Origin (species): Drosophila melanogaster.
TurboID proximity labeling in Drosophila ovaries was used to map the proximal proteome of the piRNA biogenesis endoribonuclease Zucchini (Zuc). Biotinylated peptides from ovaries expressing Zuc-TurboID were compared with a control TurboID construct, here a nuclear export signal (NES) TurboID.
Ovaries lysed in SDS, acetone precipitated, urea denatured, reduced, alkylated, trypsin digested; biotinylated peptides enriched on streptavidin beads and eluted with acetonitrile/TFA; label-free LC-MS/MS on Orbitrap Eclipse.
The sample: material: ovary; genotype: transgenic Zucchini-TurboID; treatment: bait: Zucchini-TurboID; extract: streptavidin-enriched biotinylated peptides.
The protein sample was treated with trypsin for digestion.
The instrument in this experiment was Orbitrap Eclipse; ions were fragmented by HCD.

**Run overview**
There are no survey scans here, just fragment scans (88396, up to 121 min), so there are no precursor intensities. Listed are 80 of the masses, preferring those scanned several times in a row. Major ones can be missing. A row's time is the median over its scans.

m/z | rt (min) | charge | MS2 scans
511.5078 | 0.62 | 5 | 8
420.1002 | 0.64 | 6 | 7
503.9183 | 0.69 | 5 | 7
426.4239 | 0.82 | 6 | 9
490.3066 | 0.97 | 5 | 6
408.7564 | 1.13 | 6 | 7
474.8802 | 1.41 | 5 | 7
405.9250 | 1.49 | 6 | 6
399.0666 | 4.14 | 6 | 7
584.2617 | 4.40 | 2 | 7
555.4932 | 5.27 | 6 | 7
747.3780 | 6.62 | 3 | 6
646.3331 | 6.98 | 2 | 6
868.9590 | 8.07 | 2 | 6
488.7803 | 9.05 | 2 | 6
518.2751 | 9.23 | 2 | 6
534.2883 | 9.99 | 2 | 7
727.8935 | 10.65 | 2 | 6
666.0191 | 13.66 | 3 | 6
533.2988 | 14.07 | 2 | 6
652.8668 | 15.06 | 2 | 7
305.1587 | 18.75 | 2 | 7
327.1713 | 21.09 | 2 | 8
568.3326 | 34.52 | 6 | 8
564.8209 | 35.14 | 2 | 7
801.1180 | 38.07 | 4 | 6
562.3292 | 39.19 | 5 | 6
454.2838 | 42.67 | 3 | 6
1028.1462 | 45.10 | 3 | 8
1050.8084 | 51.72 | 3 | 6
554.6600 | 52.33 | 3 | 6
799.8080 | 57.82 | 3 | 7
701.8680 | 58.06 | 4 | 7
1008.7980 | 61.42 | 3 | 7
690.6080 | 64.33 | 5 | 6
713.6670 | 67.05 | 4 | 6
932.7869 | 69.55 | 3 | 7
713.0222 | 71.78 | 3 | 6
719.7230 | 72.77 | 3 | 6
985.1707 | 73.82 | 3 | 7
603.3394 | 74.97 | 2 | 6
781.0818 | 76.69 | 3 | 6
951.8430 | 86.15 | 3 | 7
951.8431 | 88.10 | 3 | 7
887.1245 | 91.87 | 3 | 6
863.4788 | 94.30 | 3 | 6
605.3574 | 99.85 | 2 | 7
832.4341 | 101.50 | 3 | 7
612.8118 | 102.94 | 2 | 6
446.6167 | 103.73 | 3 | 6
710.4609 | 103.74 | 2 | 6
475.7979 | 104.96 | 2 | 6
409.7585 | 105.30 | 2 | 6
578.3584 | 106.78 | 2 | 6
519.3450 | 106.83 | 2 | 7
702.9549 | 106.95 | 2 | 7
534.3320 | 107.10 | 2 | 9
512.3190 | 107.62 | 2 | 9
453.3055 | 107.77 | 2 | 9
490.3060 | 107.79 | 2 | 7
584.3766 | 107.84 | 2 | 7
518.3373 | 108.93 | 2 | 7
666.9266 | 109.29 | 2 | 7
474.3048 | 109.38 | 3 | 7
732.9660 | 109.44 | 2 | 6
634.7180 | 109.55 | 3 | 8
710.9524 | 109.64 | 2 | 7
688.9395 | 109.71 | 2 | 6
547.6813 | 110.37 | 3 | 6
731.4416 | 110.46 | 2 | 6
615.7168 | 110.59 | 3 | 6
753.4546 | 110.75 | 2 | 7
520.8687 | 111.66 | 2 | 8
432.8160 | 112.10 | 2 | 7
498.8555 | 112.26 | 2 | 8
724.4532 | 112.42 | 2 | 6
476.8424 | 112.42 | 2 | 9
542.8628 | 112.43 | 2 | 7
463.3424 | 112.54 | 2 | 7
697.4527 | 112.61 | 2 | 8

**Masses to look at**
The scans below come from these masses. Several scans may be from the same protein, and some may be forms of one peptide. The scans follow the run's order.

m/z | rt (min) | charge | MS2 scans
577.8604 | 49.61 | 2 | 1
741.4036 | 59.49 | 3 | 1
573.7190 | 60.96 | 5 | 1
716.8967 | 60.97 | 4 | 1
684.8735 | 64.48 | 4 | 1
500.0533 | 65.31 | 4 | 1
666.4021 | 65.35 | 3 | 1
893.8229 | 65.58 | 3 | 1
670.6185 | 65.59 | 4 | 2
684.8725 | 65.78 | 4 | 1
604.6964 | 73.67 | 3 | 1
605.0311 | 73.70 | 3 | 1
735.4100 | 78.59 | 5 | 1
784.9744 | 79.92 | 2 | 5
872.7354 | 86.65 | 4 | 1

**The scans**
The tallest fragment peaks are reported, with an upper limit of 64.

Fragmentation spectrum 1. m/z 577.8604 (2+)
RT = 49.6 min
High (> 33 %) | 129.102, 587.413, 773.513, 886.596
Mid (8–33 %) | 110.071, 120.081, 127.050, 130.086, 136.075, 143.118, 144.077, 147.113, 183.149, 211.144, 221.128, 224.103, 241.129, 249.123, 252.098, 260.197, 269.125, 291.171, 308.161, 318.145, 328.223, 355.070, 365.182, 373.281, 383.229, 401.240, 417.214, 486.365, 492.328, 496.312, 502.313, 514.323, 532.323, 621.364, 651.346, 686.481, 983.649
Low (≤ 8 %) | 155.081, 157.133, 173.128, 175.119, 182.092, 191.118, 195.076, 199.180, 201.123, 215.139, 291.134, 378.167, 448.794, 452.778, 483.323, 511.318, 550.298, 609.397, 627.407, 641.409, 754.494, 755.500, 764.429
Peak annotations: y1-H2O = 129.102, y1-NH3 = 130.086, a1 = 144.077, y1 = 147.113, internal-LS-CO = 173.128, internal-PL-CO = 183.149, internal-LS = 201.123, internal-PL = 211.144, internal-TI = 215.139, a2 = 241.129, b2-NH3 = 252.098, y2 = 260.197, b2 = 269.125, internal-TIL = 328.223, b3-NH3 = 365.182, y3 = 373.281, internal-LSVT = 401.240, y9-H2O²⁺ = 483.323, y4 = 486.365, y9²⁺ = 492.328, b5-H2O = 550.298, y5 = 587.413, b6-H2O = 651.346, y6 = 686.481, y7-H2O = 755.500, b7-H2O = 764.429, y7 = 773.513, y8 = 886.596, y9 = 983.649
Ranked matches: {"[Carbamidomethyl]-NPLSVTILIK": 0.70}

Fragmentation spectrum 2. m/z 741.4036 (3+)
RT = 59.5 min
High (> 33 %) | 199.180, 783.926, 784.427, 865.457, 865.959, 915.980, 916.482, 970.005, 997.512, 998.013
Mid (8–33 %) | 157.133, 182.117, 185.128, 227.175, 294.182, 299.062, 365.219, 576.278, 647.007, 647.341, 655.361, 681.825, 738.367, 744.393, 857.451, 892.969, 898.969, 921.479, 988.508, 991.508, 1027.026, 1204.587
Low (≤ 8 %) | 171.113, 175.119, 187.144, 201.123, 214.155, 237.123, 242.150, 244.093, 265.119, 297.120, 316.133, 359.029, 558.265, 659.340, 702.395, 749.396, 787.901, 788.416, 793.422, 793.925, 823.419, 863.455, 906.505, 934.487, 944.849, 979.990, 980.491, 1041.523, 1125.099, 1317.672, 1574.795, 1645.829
Peak annotations: a2 = 157.133, b2 = 185.128, y2 = 294.182, y3 = 365.219, y18³⁺ = 647.007, y18³⁺ isotope = 647.341, y11²⁺ = 655.361, b9 = 784.427, y13²⁺ = 793.422, y13²⁺ isotope = 793.925, b16²⁺ = 823.419, y15²⁺ = 857.451, y16²⁺ = 892.969, y17²⁺ = 921.479, y18²⁺ = 970.005, b16 = 1645.829
Ranked matches: {"ALVPGAGAFEVRAYNELVAFK": 0.99}

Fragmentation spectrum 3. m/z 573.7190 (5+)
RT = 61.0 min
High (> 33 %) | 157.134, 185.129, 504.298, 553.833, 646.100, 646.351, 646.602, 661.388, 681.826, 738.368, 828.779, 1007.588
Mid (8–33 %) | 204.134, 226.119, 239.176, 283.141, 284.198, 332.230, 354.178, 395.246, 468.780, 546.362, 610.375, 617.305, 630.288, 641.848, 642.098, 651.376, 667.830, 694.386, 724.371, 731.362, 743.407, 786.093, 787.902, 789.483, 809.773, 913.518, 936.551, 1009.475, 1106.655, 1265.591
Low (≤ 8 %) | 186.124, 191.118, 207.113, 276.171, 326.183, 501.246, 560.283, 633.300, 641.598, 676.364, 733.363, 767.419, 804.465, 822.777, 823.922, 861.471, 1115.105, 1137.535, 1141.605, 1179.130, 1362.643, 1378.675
Relative to scan 2, the neutral mass is about 642.37 Da heavier. Shared peaks include scan 2's b2. Moved by the same mass: that scan's y2 to 936.551 (y8 here), y3 to 1007.588 (y9 here).
Peak annotations: a2 = 157.134, b2 = 185.129, y2-H2O = 186.124, y2 = 204.134, internal-PGA = 226.119, internal-FK = 276.171, internal-PGAG = 283.141, b3 = 284.198, y3 = 332.230, internal-PGAGA = 354.178, y7²⁺ = 395.246, y8²⁺ = 468.780, internal-PGAGAF = 501.246, y9²⁺ = 504.298, y5 = 546.362, y10²⁺ = 553.833, y11²⁺ = 610.375, y17³⁺ = 651.376, y6 = 661.388, y18³⁺ = 694.386, y19³⁺ = 743.407, y21³⁺ = 786.093, y7 = 789.483, y22³⁺ = 809.773, y23³⁺ = 828.779, y8 = 936.551, y9 = 1007.588, y10 = 1106.655, y20-NH3²⁺ = 1141.605
Ranked matches: {"ALVPGAGAFEVRAYNELVAFKDTIKGK": 0.99}

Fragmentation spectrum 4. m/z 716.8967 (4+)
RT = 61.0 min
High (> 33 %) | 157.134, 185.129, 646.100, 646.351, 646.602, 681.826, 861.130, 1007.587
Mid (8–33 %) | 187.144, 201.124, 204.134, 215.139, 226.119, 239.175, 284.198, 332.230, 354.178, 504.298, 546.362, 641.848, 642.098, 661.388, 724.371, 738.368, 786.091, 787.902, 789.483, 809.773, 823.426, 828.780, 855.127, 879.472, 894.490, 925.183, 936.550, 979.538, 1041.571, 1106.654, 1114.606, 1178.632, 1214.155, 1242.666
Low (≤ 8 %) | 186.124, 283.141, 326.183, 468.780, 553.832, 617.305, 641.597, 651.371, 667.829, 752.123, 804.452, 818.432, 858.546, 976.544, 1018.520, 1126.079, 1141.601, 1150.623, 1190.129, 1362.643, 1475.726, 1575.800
Same neutral mass as scan 3, at another charge and at about the same time. The peaks in common include scan 3's y9, y9²⁺, y10, y10²⁺, y17³⁺, y21³⁺, y22³⁺ and y23³⁺.
Peak annotations: a2 = 157.134, b2 = 185.129, y2-H2O = 186.124, internal-TI-CO = 187.144, y2 = 204.134, internal-TI = 215.139, internal-PGA = 226.119, internal-PGAG = 283.141, b3 = 284.198, y3 = 332.230, internal-PGAGA = 354.178, y8²⁺ = 468.780, y9²⁺ = 504.298, y5 = 546.362, y10²⁺ = 553.832, y24⁴⁺ = 646.100, y24⁴⁺ isotope = 646.351, y24⁴⁺ 2nd isotope = 646.602, y17³⁺ = 651.371, y6 = 661.388, y21³⁺ = 786.091, y7 = 789.483, y22³⁺ = 809.773, b16²⁺ = 823.426, y23³⁺ = 828.780, y24³⁺ = 861.130, y8 = 936.550, y17²⁺ = 976.544, y9 = 1007.587, y10 = 1106.654, y19²⁺ = 1114.606, y21²⁺ = 1178.632, y22²⁺ = 1214.155, y23²⁺ = 1242.666
Ranked matches: {"ALVPGAGAFEVRAYNELVAFKDTIKGK": 0.99}

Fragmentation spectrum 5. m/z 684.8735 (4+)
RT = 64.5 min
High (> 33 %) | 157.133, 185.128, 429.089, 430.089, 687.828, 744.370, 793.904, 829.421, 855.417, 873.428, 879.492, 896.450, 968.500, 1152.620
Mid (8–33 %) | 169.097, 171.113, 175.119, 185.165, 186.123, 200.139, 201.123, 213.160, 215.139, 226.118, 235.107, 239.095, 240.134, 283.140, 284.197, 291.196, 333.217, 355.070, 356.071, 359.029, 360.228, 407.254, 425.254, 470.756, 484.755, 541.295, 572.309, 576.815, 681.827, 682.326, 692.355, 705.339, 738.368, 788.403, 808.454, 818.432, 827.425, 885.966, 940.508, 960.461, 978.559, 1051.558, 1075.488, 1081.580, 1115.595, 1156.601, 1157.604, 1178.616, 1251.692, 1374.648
Peak annotations: a2 = 157.133, b2 = 185.128, y1-H2O = 186.123, y3-NH3²⁺ = 201.123, internal-PGA = 226.118, internal-PGAG = 283.140, b3 = 284.197, y6 = 808.454, y22³⁺ = 818.432, y7 = 879.492, y8 = 978.559, y21²⁺ = 1178.616
Ranked matches: {"ALVPGAGAFEVRAYNELVAFKDTIK[Carbamidomethyl]": 0.25, "ALVPGAGAFEVRAYNELVAFK[Carbamidomethyl]DTIK": 0.10}
Same sequence; the site is what is uncertain.

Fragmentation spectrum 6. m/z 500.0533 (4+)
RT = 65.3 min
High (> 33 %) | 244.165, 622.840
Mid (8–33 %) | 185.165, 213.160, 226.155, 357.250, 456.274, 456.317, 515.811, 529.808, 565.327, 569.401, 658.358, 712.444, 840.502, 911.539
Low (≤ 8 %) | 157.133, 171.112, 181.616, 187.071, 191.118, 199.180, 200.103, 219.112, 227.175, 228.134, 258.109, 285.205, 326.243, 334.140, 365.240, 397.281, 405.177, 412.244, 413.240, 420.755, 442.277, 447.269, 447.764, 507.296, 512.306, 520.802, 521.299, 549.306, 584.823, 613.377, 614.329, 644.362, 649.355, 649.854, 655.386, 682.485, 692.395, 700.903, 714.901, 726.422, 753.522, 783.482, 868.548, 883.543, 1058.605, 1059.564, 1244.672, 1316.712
Peak annotations: internal-AV = 171.112, internal-LV-CO = 185.165, internal-AD = 187.071, internal-AF-CO = 191.118, internal-LL-CO = 199.180, internal-QA = 200.103, internal-LV = 213.160, internal-AF = 219.112, y2-H2O = 226.155, internal-LL = 227.175, internal-VQ = 228.134, y2 = 244.165, internal-ADA = 258.109, y5²⁺ = 285.205, internal-LLV = 326.243, internal-FAD = 334.140, y3 = 357.250, internal-ALLV = 397.281, internal-AFAD = 405.177, b8-NH3²⁺ = 412.244, internal-DALL = 413.240, b8²⁺ = 420.755, b9-H2O²⁺ = 447.269, b9-NH3²⁺ = 447.764, b9²⁺ = 456.274, y4 = 456.317, b10-H2O²⁺ = 520.802, b10-NH3²⁺ = 521.299, b10²⁺ = 529.808, b11²⁺ = 565.327, y5 = 569.401, b6 = 613.377, b12-NH3²⁺ = 614.329, b12²⁺ = 622.840, b13-H2O²⁺ = 649.355, b13²⁺ = 658.358, y6 = 682.485, b7 = 712.444, b14²⁺ = 714.901, y7 = 753.522, b8 = 840.502, y8 = 868.548, a9 = 883.543, b9 = 911.539, b10 = 1058.605, b12 = 1244.672
Ranked matches: {"GKSRLAVQAFADALLVIPK": 0.99}

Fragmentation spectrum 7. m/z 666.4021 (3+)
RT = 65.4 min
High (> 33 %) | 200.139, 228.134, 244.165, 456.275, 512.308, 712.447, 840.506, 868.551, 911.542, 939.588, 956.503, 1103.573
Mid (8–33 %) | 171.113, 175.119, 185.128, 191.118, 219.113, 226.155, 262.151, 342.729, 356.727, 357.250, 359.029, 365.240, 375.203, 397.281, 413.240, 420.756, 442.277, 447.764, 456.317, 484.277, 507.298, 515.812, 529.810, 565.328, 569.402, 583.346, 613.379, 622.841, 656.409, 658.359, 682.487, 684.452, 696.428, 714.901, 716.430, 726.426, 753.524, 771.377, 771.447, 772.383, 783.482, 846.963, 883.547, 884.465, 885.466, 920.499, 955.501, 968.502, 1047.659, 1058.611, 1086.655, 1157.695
Same neutral mass as scan 6, at another charge and at about the same time. Shared peaks include that scan's b14²⁺, y2, y3, y4, y5, y6, y7 and y8.
Peak annotations: internal-AV = 171.113, internal-LA = 185.128, internal-AF-CO = 191.118, internal-VQ-CO = 200.139, internal-AF = 219.113, y2-H2O = 226.155, internal-VQ = 228.134, y2 = 244.165, b7²⁺ = 356.727, y3 = 357.250, internal-ALLV = 397.281, internal-DALL = 413.240, b8²⁺ = 420.756, b9-NH3²⁺ = 447.764, b9²⁺ = 456.275, y4 = 456.317, b10²⁺ = 529.810, b11²⁺ = 565.328, y5 = 569.402, b6 = 613.379, b12²⁺ = 622.841, b13²⁺ = 658.359, y6 = 682.487, a7 = 684.452, b7 = 712.447, b14²⁺ = 714.901, y7 = 753.524, b15²⁺ = 771.447, b8 = 840.506, y8 = 868.551, a9 = 883.547, b9 = 911.542, y9 = 939.588, b10 = 1058.611, y10 = 1086.655, y11 = 1157.695
Ranked matches: {"GKSRLAVQAFADALLVIPK": 0.99}

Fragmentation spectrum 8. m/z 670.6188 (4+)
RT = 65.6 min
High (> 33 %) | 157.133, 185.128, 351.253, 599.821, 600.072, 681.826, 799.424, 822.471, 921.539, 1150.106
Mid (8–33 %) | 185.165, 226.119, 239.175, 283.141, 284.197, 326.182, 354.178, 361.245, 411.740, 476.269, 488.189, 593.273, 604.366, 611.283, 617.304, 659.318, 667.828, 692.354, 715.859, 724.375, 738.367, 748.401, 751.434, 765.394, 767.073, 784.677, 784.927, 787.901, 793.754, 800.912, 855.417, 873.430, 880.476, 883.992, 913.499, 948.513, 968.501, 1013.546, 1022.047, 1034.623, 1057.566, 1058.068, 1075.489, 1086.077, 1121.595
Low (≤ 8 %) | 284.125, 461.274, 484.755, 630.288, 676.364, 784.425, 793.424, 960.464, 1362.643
Relative to scan 4, the neutral mass is about 185.11 Da lighter. Recurring here: scan 4's b2 and b3. Moved by the same mass: scan 4's y5 to 361.245 (y3 here), y6 to 476.269 (y4 here), y7 to 604.366 (y5 here), y8 to 751.434 (y6 here), y9 to 822.471 (y7 here).
Peak annotations: a2 = 157.133, b2 = 185.128, internal-PGA = 226.119, internal-PGAG = 283.141, b3 = 284.197, internal-PGAGA = 354.178, y3 = 361.245, y7²⁺ = 411.740, y8²⁺ = 461.274, y4 = 476.269, y22⁴⁺ = 599.821, y22⁴⁺ isotope = 600.072, y5 = 604.366, y6 = 751.434, y21³⁺ = 767.073, y22³⁺ = 799.424, y7 = 822.471, y15²⁺ = 883.992, y8 = 921.539, y16²⁺ = 948.513, y17²⁺ = 1022.047, y9 = 1034.623, y18²⁺ = 1057.566, y18²⁺ isotope = 1058.068, y19²⁺ = 1086.077, y20²⁺ = 1121.595, y21²⁺ = 1150.106
Ranked matches: {"ALVPGAGAFEVRAYNELVAFKDTIK": 0.99}
Probably co-isolated: MRYVAAYLLAVLGGKDSPANSDLEK, charge 4, m/z 671.10; its peaks: b6 = 692.354, b7 = 855.417, y8 = 873.430, y9 = 960.464, b8 = 968.501, y10 = 1075.489

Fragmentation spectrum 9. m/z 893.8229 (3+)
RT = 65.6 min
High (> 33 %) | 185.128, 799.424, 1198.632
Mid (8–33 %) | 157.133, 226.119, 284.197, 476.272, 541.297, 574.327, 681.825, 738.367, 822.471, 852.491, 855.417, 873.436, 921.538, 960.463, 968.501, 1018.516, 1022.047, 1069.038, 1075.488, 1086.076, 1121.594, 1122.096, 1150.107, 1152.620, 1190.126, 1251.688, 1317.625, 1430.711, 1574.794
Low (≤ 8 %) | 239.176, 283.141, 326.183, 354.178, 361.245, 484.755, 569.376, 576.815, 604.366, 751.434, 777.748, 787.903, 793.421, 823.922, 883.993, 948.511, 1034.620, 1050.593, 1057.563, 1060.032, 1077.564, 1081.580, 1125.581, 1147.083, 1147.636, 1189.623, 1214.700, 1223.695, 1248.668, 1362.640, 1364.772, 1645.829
Same neutral mass as scan 8, in a different charge state and at about the same time. Shared peaks include scan 8's y15²⁺, y16²⁺, y17²⁺, y18²⁺, y19²⁺, y20²⁺, y21²⁺ and y22³⁺.
Peak annotations: a2 = 157.133, b2 = 185.128, internal-PGA = 226.119, internal-PGAG = 283.141, b3 = 284.197, internal-PGAGA = 354.178, y3 = 361.245, y4 = 476.272, y5 = 604.366, y6 = 751.434, y22³⁺ = 799.424, y7 = 822.471, y15²⁺ = 883.993, y8 = 921.538, y16²⁺ = 948.511, y17²⁺ = 1022.047, y9 = 1034.620, y18²⁺ = 1057.563, y19-NH3²⁺ = 1077.564, y19²⁺ = 1086.076, y20²⁺ = 1121.594, y20²⁺ isotope = 1122.096, y21²⁺ = 1150.107, y22-H2O²⁺ = 1189.623, y22-NH3²⁺ = 1190.126, y22²⁺ = 1198.632, b16 = 1645.829
Ranked matches: {"ALVPGAGAFEVRAYNELVAFKDTIK": 0.99}
Probably co-isolated: MRYVAAYLLAVLGGKDSPANSDLEK, charge 3, m/z 894.47; its peaks: b7 = 855.417, y9 = 960.463, b8 = 968.501, y10 = 1075.488, b9 = 1081.580, b10 = 1152.620, b11 = 1251.688, y13 = 1317.625, b12 = 1364.772, y14 = 1430.711

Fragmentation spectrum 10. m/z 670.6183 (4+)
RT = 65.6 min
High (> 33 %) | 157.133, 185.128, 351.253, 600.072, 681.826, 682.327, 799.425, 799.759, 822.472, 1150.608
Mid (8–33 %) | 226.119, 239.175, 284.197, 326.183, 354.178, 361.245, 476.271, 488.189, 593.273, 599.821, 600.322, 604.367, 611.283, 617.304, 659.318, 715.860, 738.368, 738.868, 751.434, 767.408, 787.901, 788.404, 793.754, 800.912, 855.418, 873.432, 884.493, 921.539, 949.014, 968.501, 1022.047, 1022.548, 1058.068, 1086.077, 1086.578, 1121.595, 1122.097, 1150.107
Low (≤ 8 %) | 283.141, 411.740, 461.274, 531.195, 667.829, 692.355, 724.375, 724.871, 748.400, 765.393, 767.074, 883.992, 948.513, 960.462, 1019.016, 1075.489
Same precursor as scan 8 and at about the same time. The peaks in common include that scan's y16²⁺, y17²⁺, y19²⁺, y20²⁺, y21²⁺, y21³⁺, y22³⁺ and y22⁴⁺.
Peak annotations: a2 = 157.133, b2 = 185.128, internal-PGA = 226.119, internal-PGAG = 283.141, b3 = 284.197, internal-PGAGA = 354.178, y3 = 361.245, y7²⁺ = 411.740, y8²⁺ = 461.274, y4 = 476.271, y22⁴⁺ = 599.821, y22⁴⁺ isotope = 600.072, y22⁴⁺ 2nd isotope = 600.322, y5 = 604.367, y6 = 751.434, y21³⁺ = 767.074, y22³⁺ = 799.425, y22³⁺ isotope = 799.759, y7 = 822.472, y15²⁺ = 883.992, y15²⁺ isotope = 884.493, y8 = 921.539, y16²⁺ = 948.513, y16²⁺ isotope = 949.014, y17²⁺ = 1022.047, y17²⁺ isotope = 1022.548, y19²⁺ = 1086.077, y19²⁺ isotope = 1086.578, y20²⁺ = 1121.595, y20²⁺ isotope = 1122.097, y21²⁺ = 1150.107, y21²⁺ isotope = 1150.608
Ranked matches: {"ALVPGAGAFEVRAYNELVAFKDTIK": 0.99}
Probably co-isolated: MRYVAAYLLAVLGGKDSPANSDLEK, charge 4, m/z 671.10; its peaks: b6 = 692.355, b7 = 855.418, y8 = 873.432, y9 = 960.462, b8 = 968.501, y10 = 1075.489

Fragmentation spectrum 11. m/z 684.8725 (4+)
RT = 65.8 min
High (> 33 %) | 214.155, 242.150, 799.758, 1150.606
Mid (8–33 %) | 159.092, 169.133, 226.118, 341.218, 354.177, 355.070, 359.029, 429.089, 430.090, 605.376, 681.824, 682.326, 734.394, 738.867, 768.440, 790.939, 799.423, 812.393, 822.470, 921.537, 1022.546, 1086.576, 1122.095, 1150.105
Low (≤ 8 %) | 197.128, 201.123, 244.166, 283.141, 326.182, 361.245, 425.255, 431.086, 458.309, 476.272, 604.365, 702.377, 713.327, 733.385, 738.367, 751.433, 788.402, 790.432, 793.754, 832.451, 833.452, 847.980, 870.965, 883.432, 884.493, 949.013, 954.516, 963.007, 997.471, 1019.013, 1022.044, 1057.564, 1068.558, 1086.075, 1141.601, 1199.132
Against scan 9, the neutral mass is about 57.01 Da heavier. Recurring here: scan 9's y6, y7, y8, y17²⁺, y18²⁺, y19²⁺, y21²⁺ and y22³⁺. Shifted by that mass: scan 9's b2 to 242.150, b3 to 341.218.
Peak annotations: internal-VP-CO = 169.133, internal-VP = 197.128, a2 = 214.155, internal-PGA = 226.118, b2 = 242.150, internal-PGAG = 283.141, b3 = 341.218, internal-PGAGA = 354.177, y3 = 361.245, y4 = 476.272, y5 = 604.365, y6 = 751.433, y22³⁺ = 799.423, y7 = 822.470, y23³⁺ = 832.451, y8 = 921.537, y17²⁺ = 1022.044, y17²⁺ isotope = 1022.546, y18²⁺ = 1057.564, y19²⁺ = 1086.075, y19²⁺ isotope = 1086.576, b21-H2O²⁺ = 1122.095, y21-NH3²⁺ = 1141.601, y21²⁺ = 1150.105
Ranked matches: {"[Carbamidomethyl]-ALVPGAGAFEVRAYNELVAFKDTIK": 0.70}

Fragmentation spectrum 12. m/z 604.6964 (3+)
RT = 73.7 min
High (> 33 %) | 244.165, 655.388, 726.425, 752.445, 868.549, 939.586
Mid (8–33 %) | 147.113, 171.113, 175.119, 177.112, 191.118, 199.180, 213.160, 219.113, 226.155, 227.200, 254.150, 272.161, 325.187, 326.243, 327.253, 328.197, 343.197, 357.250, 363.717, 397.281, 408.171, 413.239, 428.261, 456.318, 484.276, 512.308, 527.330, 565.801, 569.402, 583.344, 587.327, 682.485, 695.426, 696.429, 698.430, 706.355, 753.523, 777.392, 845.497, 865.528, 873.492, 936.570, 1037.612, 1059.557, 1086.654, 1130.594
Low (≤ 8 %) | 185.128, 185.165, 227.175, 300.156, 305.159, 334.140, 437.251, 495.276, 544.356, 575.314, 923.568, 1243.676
Against scan 6, this peptide measures about 185.12 Da lighter. Recurring here: that scan's y2, y3, y4, y5, y6, y7 and y8. Moved by the same mass, divided by the ion's charge: that scan's b6 to 428.261 (b4 here), b7 to 527.330 (b5 here), b8 to 655.388 (b6 here), b8²⁺ to 328.197 (b6²⁺ here), b9 to 726.425 (b7 here).
Peak annotations: y1 = 147.113, internal-AV = 171.113, internal-LA = 185.128, internal-LV-CO = 185.165, internal-AF-CO = 191.118, internal-LL-CO = 199.180, internal-LV = 213.160, internal-AF = 219.113, y2-H2O = 226.155, internal-LL = 227.175, y2 = 244.165, internal-DAL = 300.156, internal-LLV = 326.243, b6²⁺ = 328.197, internal-FAD = 334.140, y3 = 357.250, b7²⁺ = 363.717, internal-ALLV = 397.281, internal-DALL = 413.239, b4 = 428.261, b8²⁺ = 437.251, y4 = 456.318, b5 = 527.330, b11²⁺ = 565.801, y5 = 569.402, b6 = 655.388, y6 = 682.485, a7 = 698.430, b7 = 726.425, y7 = 753.523, a8 = 845.497, y8 = 868.549, b8 = 873.492, y9 = 939.586, b10 = 1059.557, y10 = 1086.654, b11 = 1130.594, b12 = 1243.676
Ranked matches: {"SRLAVQAFADALLVIPK": 0.99}

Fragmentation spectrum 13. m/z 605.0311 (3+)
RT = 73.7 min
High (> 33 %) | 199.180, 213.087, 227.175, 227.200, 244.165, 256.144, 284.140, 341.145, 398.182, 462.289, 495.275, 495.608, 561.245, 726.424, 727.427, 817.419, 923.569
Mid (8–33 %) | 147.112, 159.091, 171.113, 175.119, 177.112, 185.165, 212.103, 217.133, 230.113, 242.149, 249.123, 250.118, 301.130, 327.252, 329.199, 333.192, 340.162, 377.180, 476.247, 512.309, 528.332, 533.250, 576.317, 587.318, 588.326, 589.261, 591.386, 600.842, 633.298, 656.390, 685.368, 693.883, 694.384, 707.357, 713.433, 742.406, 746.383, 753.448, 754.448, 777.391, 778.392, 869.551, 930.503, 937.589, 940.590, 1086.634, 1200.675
Peak annotations: no ion series assigned
Ranked matches: not identified

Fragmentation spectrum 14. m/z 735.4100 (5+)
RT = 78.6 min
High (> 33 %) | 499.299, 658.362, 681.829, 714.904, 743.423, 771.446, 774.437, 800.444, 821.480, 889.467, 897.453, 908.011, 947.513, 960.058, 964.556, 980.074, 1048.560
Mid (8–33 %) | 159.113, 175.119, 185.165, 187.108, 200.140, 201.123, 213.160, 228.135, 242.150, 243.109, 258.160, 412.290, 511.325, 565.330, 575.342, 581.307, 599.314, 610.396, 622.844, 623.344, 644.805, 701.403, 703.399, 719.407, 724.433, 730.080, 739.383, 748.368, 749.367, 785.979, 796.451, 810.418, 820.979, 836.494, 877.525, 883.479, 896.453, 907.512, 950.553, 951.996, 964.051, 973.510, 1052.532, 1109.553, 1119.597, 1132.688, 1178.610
Compared with scan 7, the neutral mass is about 1675.83 Da heavier. The peaks in common include scan 7's b11²⁺, b12²⁺, b13²⁺, b14²⁺ and b15²⁺.
Peak annotations: internal-PKTLA = 511.325, b11²⁺ = 565.330, y5 = 575.342, internal-PKTLAV = 610.396, b12²⁺ = 622.844, b12²⁺ isotope = 623.344, b13²⁺ = 658.362, y6 = 703.399, b14²⁺ = 714.904, b15²⁺ = 771.446, y7 = 774.437, b16²⁺ = 820.979, b16²⁺ isotope = 821.480, b17²⁺ = 877.525, y8 = 889.467, y18-NH3²⁺ = 951.996, y9 = 1052.532, y10 = 1109.553, b22²⁺ = 1132.688
Ranked matches: {"GKSRLAVQAFADALLVIPKTLAVNSGYDAQDTIVK": 0.90}

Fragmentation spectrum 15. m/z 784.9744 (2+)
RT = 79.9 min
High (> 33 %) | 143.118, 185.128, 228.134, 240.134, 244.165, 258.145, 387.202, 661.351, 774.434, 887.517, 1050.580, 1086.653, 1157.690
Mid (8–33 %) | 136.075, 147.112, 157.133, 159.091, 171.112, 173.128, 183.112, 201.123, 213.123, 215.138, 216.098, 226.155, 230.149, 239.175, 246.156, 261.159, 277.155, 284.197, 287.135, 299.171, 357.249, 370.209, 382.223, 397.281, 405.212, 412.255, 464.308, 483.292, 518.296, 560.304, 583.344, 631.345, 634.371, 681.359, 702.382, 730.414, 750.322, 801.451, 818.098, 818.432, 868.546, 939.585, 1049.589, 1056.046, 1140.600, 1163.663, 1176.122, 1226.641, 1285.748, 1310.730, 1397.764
Against scan 12, the neutral mass is about 243.13 Da lighter. The peaks in common include scan 12's y1, y2, y3, y8, y9 and y10. Moved by the same mass: that scan's b4 to 185.128 (b2 here), b5 to 284.197 (b3 here), b6 to 412.255 (b4 here), b7 to 483.292 (b5 here).
Peak annotations: y1 = 147.112, a2 = 157.133, b2 = 185.128, y2-H2O = 226.155, y2 = 244.165, b3 = 284.197, internal-AVQ = 299.171, y3 = 357.249, internal-AVQA = 370.209, internal-ALLV = 397.281, b4 = 412.255, b5 = 483.292, y12-H2O²⁺ = 634.371, y8 = 868.546, y9 = 939.585, y10 = 1086.653, y11 = 1157.690, y12 = 1285.748
Ranked matches: {"LAVQAFADALLVIPK": 0.99}

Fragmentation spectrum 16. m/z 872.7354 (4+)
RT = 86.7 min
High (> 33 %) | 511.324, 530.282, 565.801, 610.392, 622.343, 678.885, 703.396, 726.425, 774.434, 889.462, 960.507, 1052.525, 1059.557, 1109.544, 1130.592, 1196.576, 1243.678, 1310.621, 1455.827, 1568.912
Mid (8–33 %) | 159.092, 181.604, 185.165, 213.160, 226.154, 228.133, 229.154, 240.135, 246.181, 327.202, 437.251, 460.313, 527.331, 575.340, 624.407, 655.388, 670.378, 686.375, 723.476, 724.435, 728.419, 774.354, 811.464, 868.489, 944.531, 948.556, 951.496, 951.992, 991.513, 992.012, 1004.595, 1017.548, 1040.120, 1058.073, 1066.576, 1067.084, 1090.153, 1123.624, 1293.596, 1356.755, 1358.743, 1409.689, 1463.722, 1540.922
Relative to scan 14, the neutral mass is about 185.10 Da lighter. Shared peaks include that scan's y5, y6, y7, y8, y9 and y10. Moved by the same mass, divided by the ion's charge: that scan's b12²⁺ to 530.282 (b10²⁺ here), b13²⁺ to 565.801 (b11²⁺ here), b14²⁺ to 622.343 (b12²⁺ here), b15²⁺ to 678.885 (b13²⁺ here), b16²⁺ to 728.419 (b14²⁺ here).
Peak annotations: internal-LV-CO = 185.165, internal-LV = 213.160, internal-PK = 226.154, internal-VQ = 228.133, y2-NH3 = 229.154, y2 = 246.181, internal-PKT = 327.202, b8²⁺ = 437.251, y4 = 460.313, internal-PKTLA = 511.324, b5 = 527.331, b10²⁺ = 530.282, b11²⁺ = 565.801, y5 = 575.340, internal-PKTLAV = 610.392, b12²⁺ = 622.343, b6 = 655.388, b13-NH3²⁺ = 670.378, b13²⁺ = 678.885, y6-NH3 = 686.375, y6 = 703.396, b7 = 726.425, b14²⁺ = 728.419, y7 = 774.434, y8 = 889.462, b9 = 944.531, y18-H2O²⁺ = 951.496, y18-NH3²⁺ = 951.992, y18²⁺ = 960.507, b19²⁺ = 1004.595, b20²⁺ = 1040.120, y9 = 1052.525, y20-NH3²⁺ = 1058.073, b10 = 1059.557, y20²⁺ = 1066.576, y20²⁺ isotope = 1067.084, y10 = 1109.544, b11 = 1130.592, y11 = 1196.576, b12 = 1243.678, y12-NH3 = 1293.596, y12 = 1310.621, b13 = 1356.755, y13 = 1409.689, b14 = 1455.827, a15 = 1540.922, b15 = 1568.912
Ranked matches: {"SRLAVQAFADALLVIPKTLAVNSGYDAQDTIVK": 0.99}

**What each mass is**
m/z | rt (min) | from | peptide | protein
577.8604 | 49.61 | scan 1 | [Carbamidomethyl]-NPLSVTILIK (uncertain) | CCT6, if the peptide is right
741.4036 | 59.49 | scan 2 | ALVPGAGAFEVRAYNELVAFK | CCT6
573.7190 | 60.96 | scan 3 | ALVPGAGAFEVRAYNELVAFKDTIKGK | CCT6
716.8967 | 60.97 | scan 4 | ALVPGAGAFEVRAYNELVAFKDTIKGK | CCT6
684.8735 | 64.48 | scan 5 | ALVPGAGAFEVRAYNELVAFKDTIK[Carbamidomethyl] (only a guess) | CCT6, if the peptide is right
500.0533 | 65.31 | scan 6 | GKSRLAVQAFADALLVIPK | CCT6
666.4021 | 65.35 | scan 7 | GKSRLAVQAFADALLVIPK | CCT6
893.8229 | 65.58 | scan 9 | ALVPGAGAFEVRAYNELVAFKDTIK | CCT6
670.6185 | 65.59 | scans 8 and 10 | ALVPGAGAFEVRAYNELVAFKDTIK | CCT6
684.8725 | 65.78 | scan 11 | [Carbamidomethyl]-ALVPGAGAFEVRAYNELVAFKDTIK (uncertain) | CCT6, if the peptide is right
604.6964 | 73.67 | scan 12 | SRLAVQAFADALLVIPK | CCT6
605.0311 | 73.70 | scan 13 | unassigned | -
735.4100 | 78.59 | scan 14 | GKSRLAVQAFADALLVIPKTLAVNSGYDAQDTIVK | CCT6
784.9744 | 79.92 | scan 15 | LAVQAFADALLVIPK | CCT6
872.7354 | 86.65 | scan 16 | SRLAVQAFADALLVIPKTLAVNSGYDAQDTIVK | CCT6

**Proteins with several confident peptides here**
- Scans 2, 3, 4, 6, 7, 8, 9, 10, 12, 14, 15 and 16: 8 peptides of Chaperonin containing TCP1 subunit 6 (CCT6, Q9VXQ5). These scans cover residues 408-467 of its 533 residues. Scans 1, 5 and 11 may belong here too.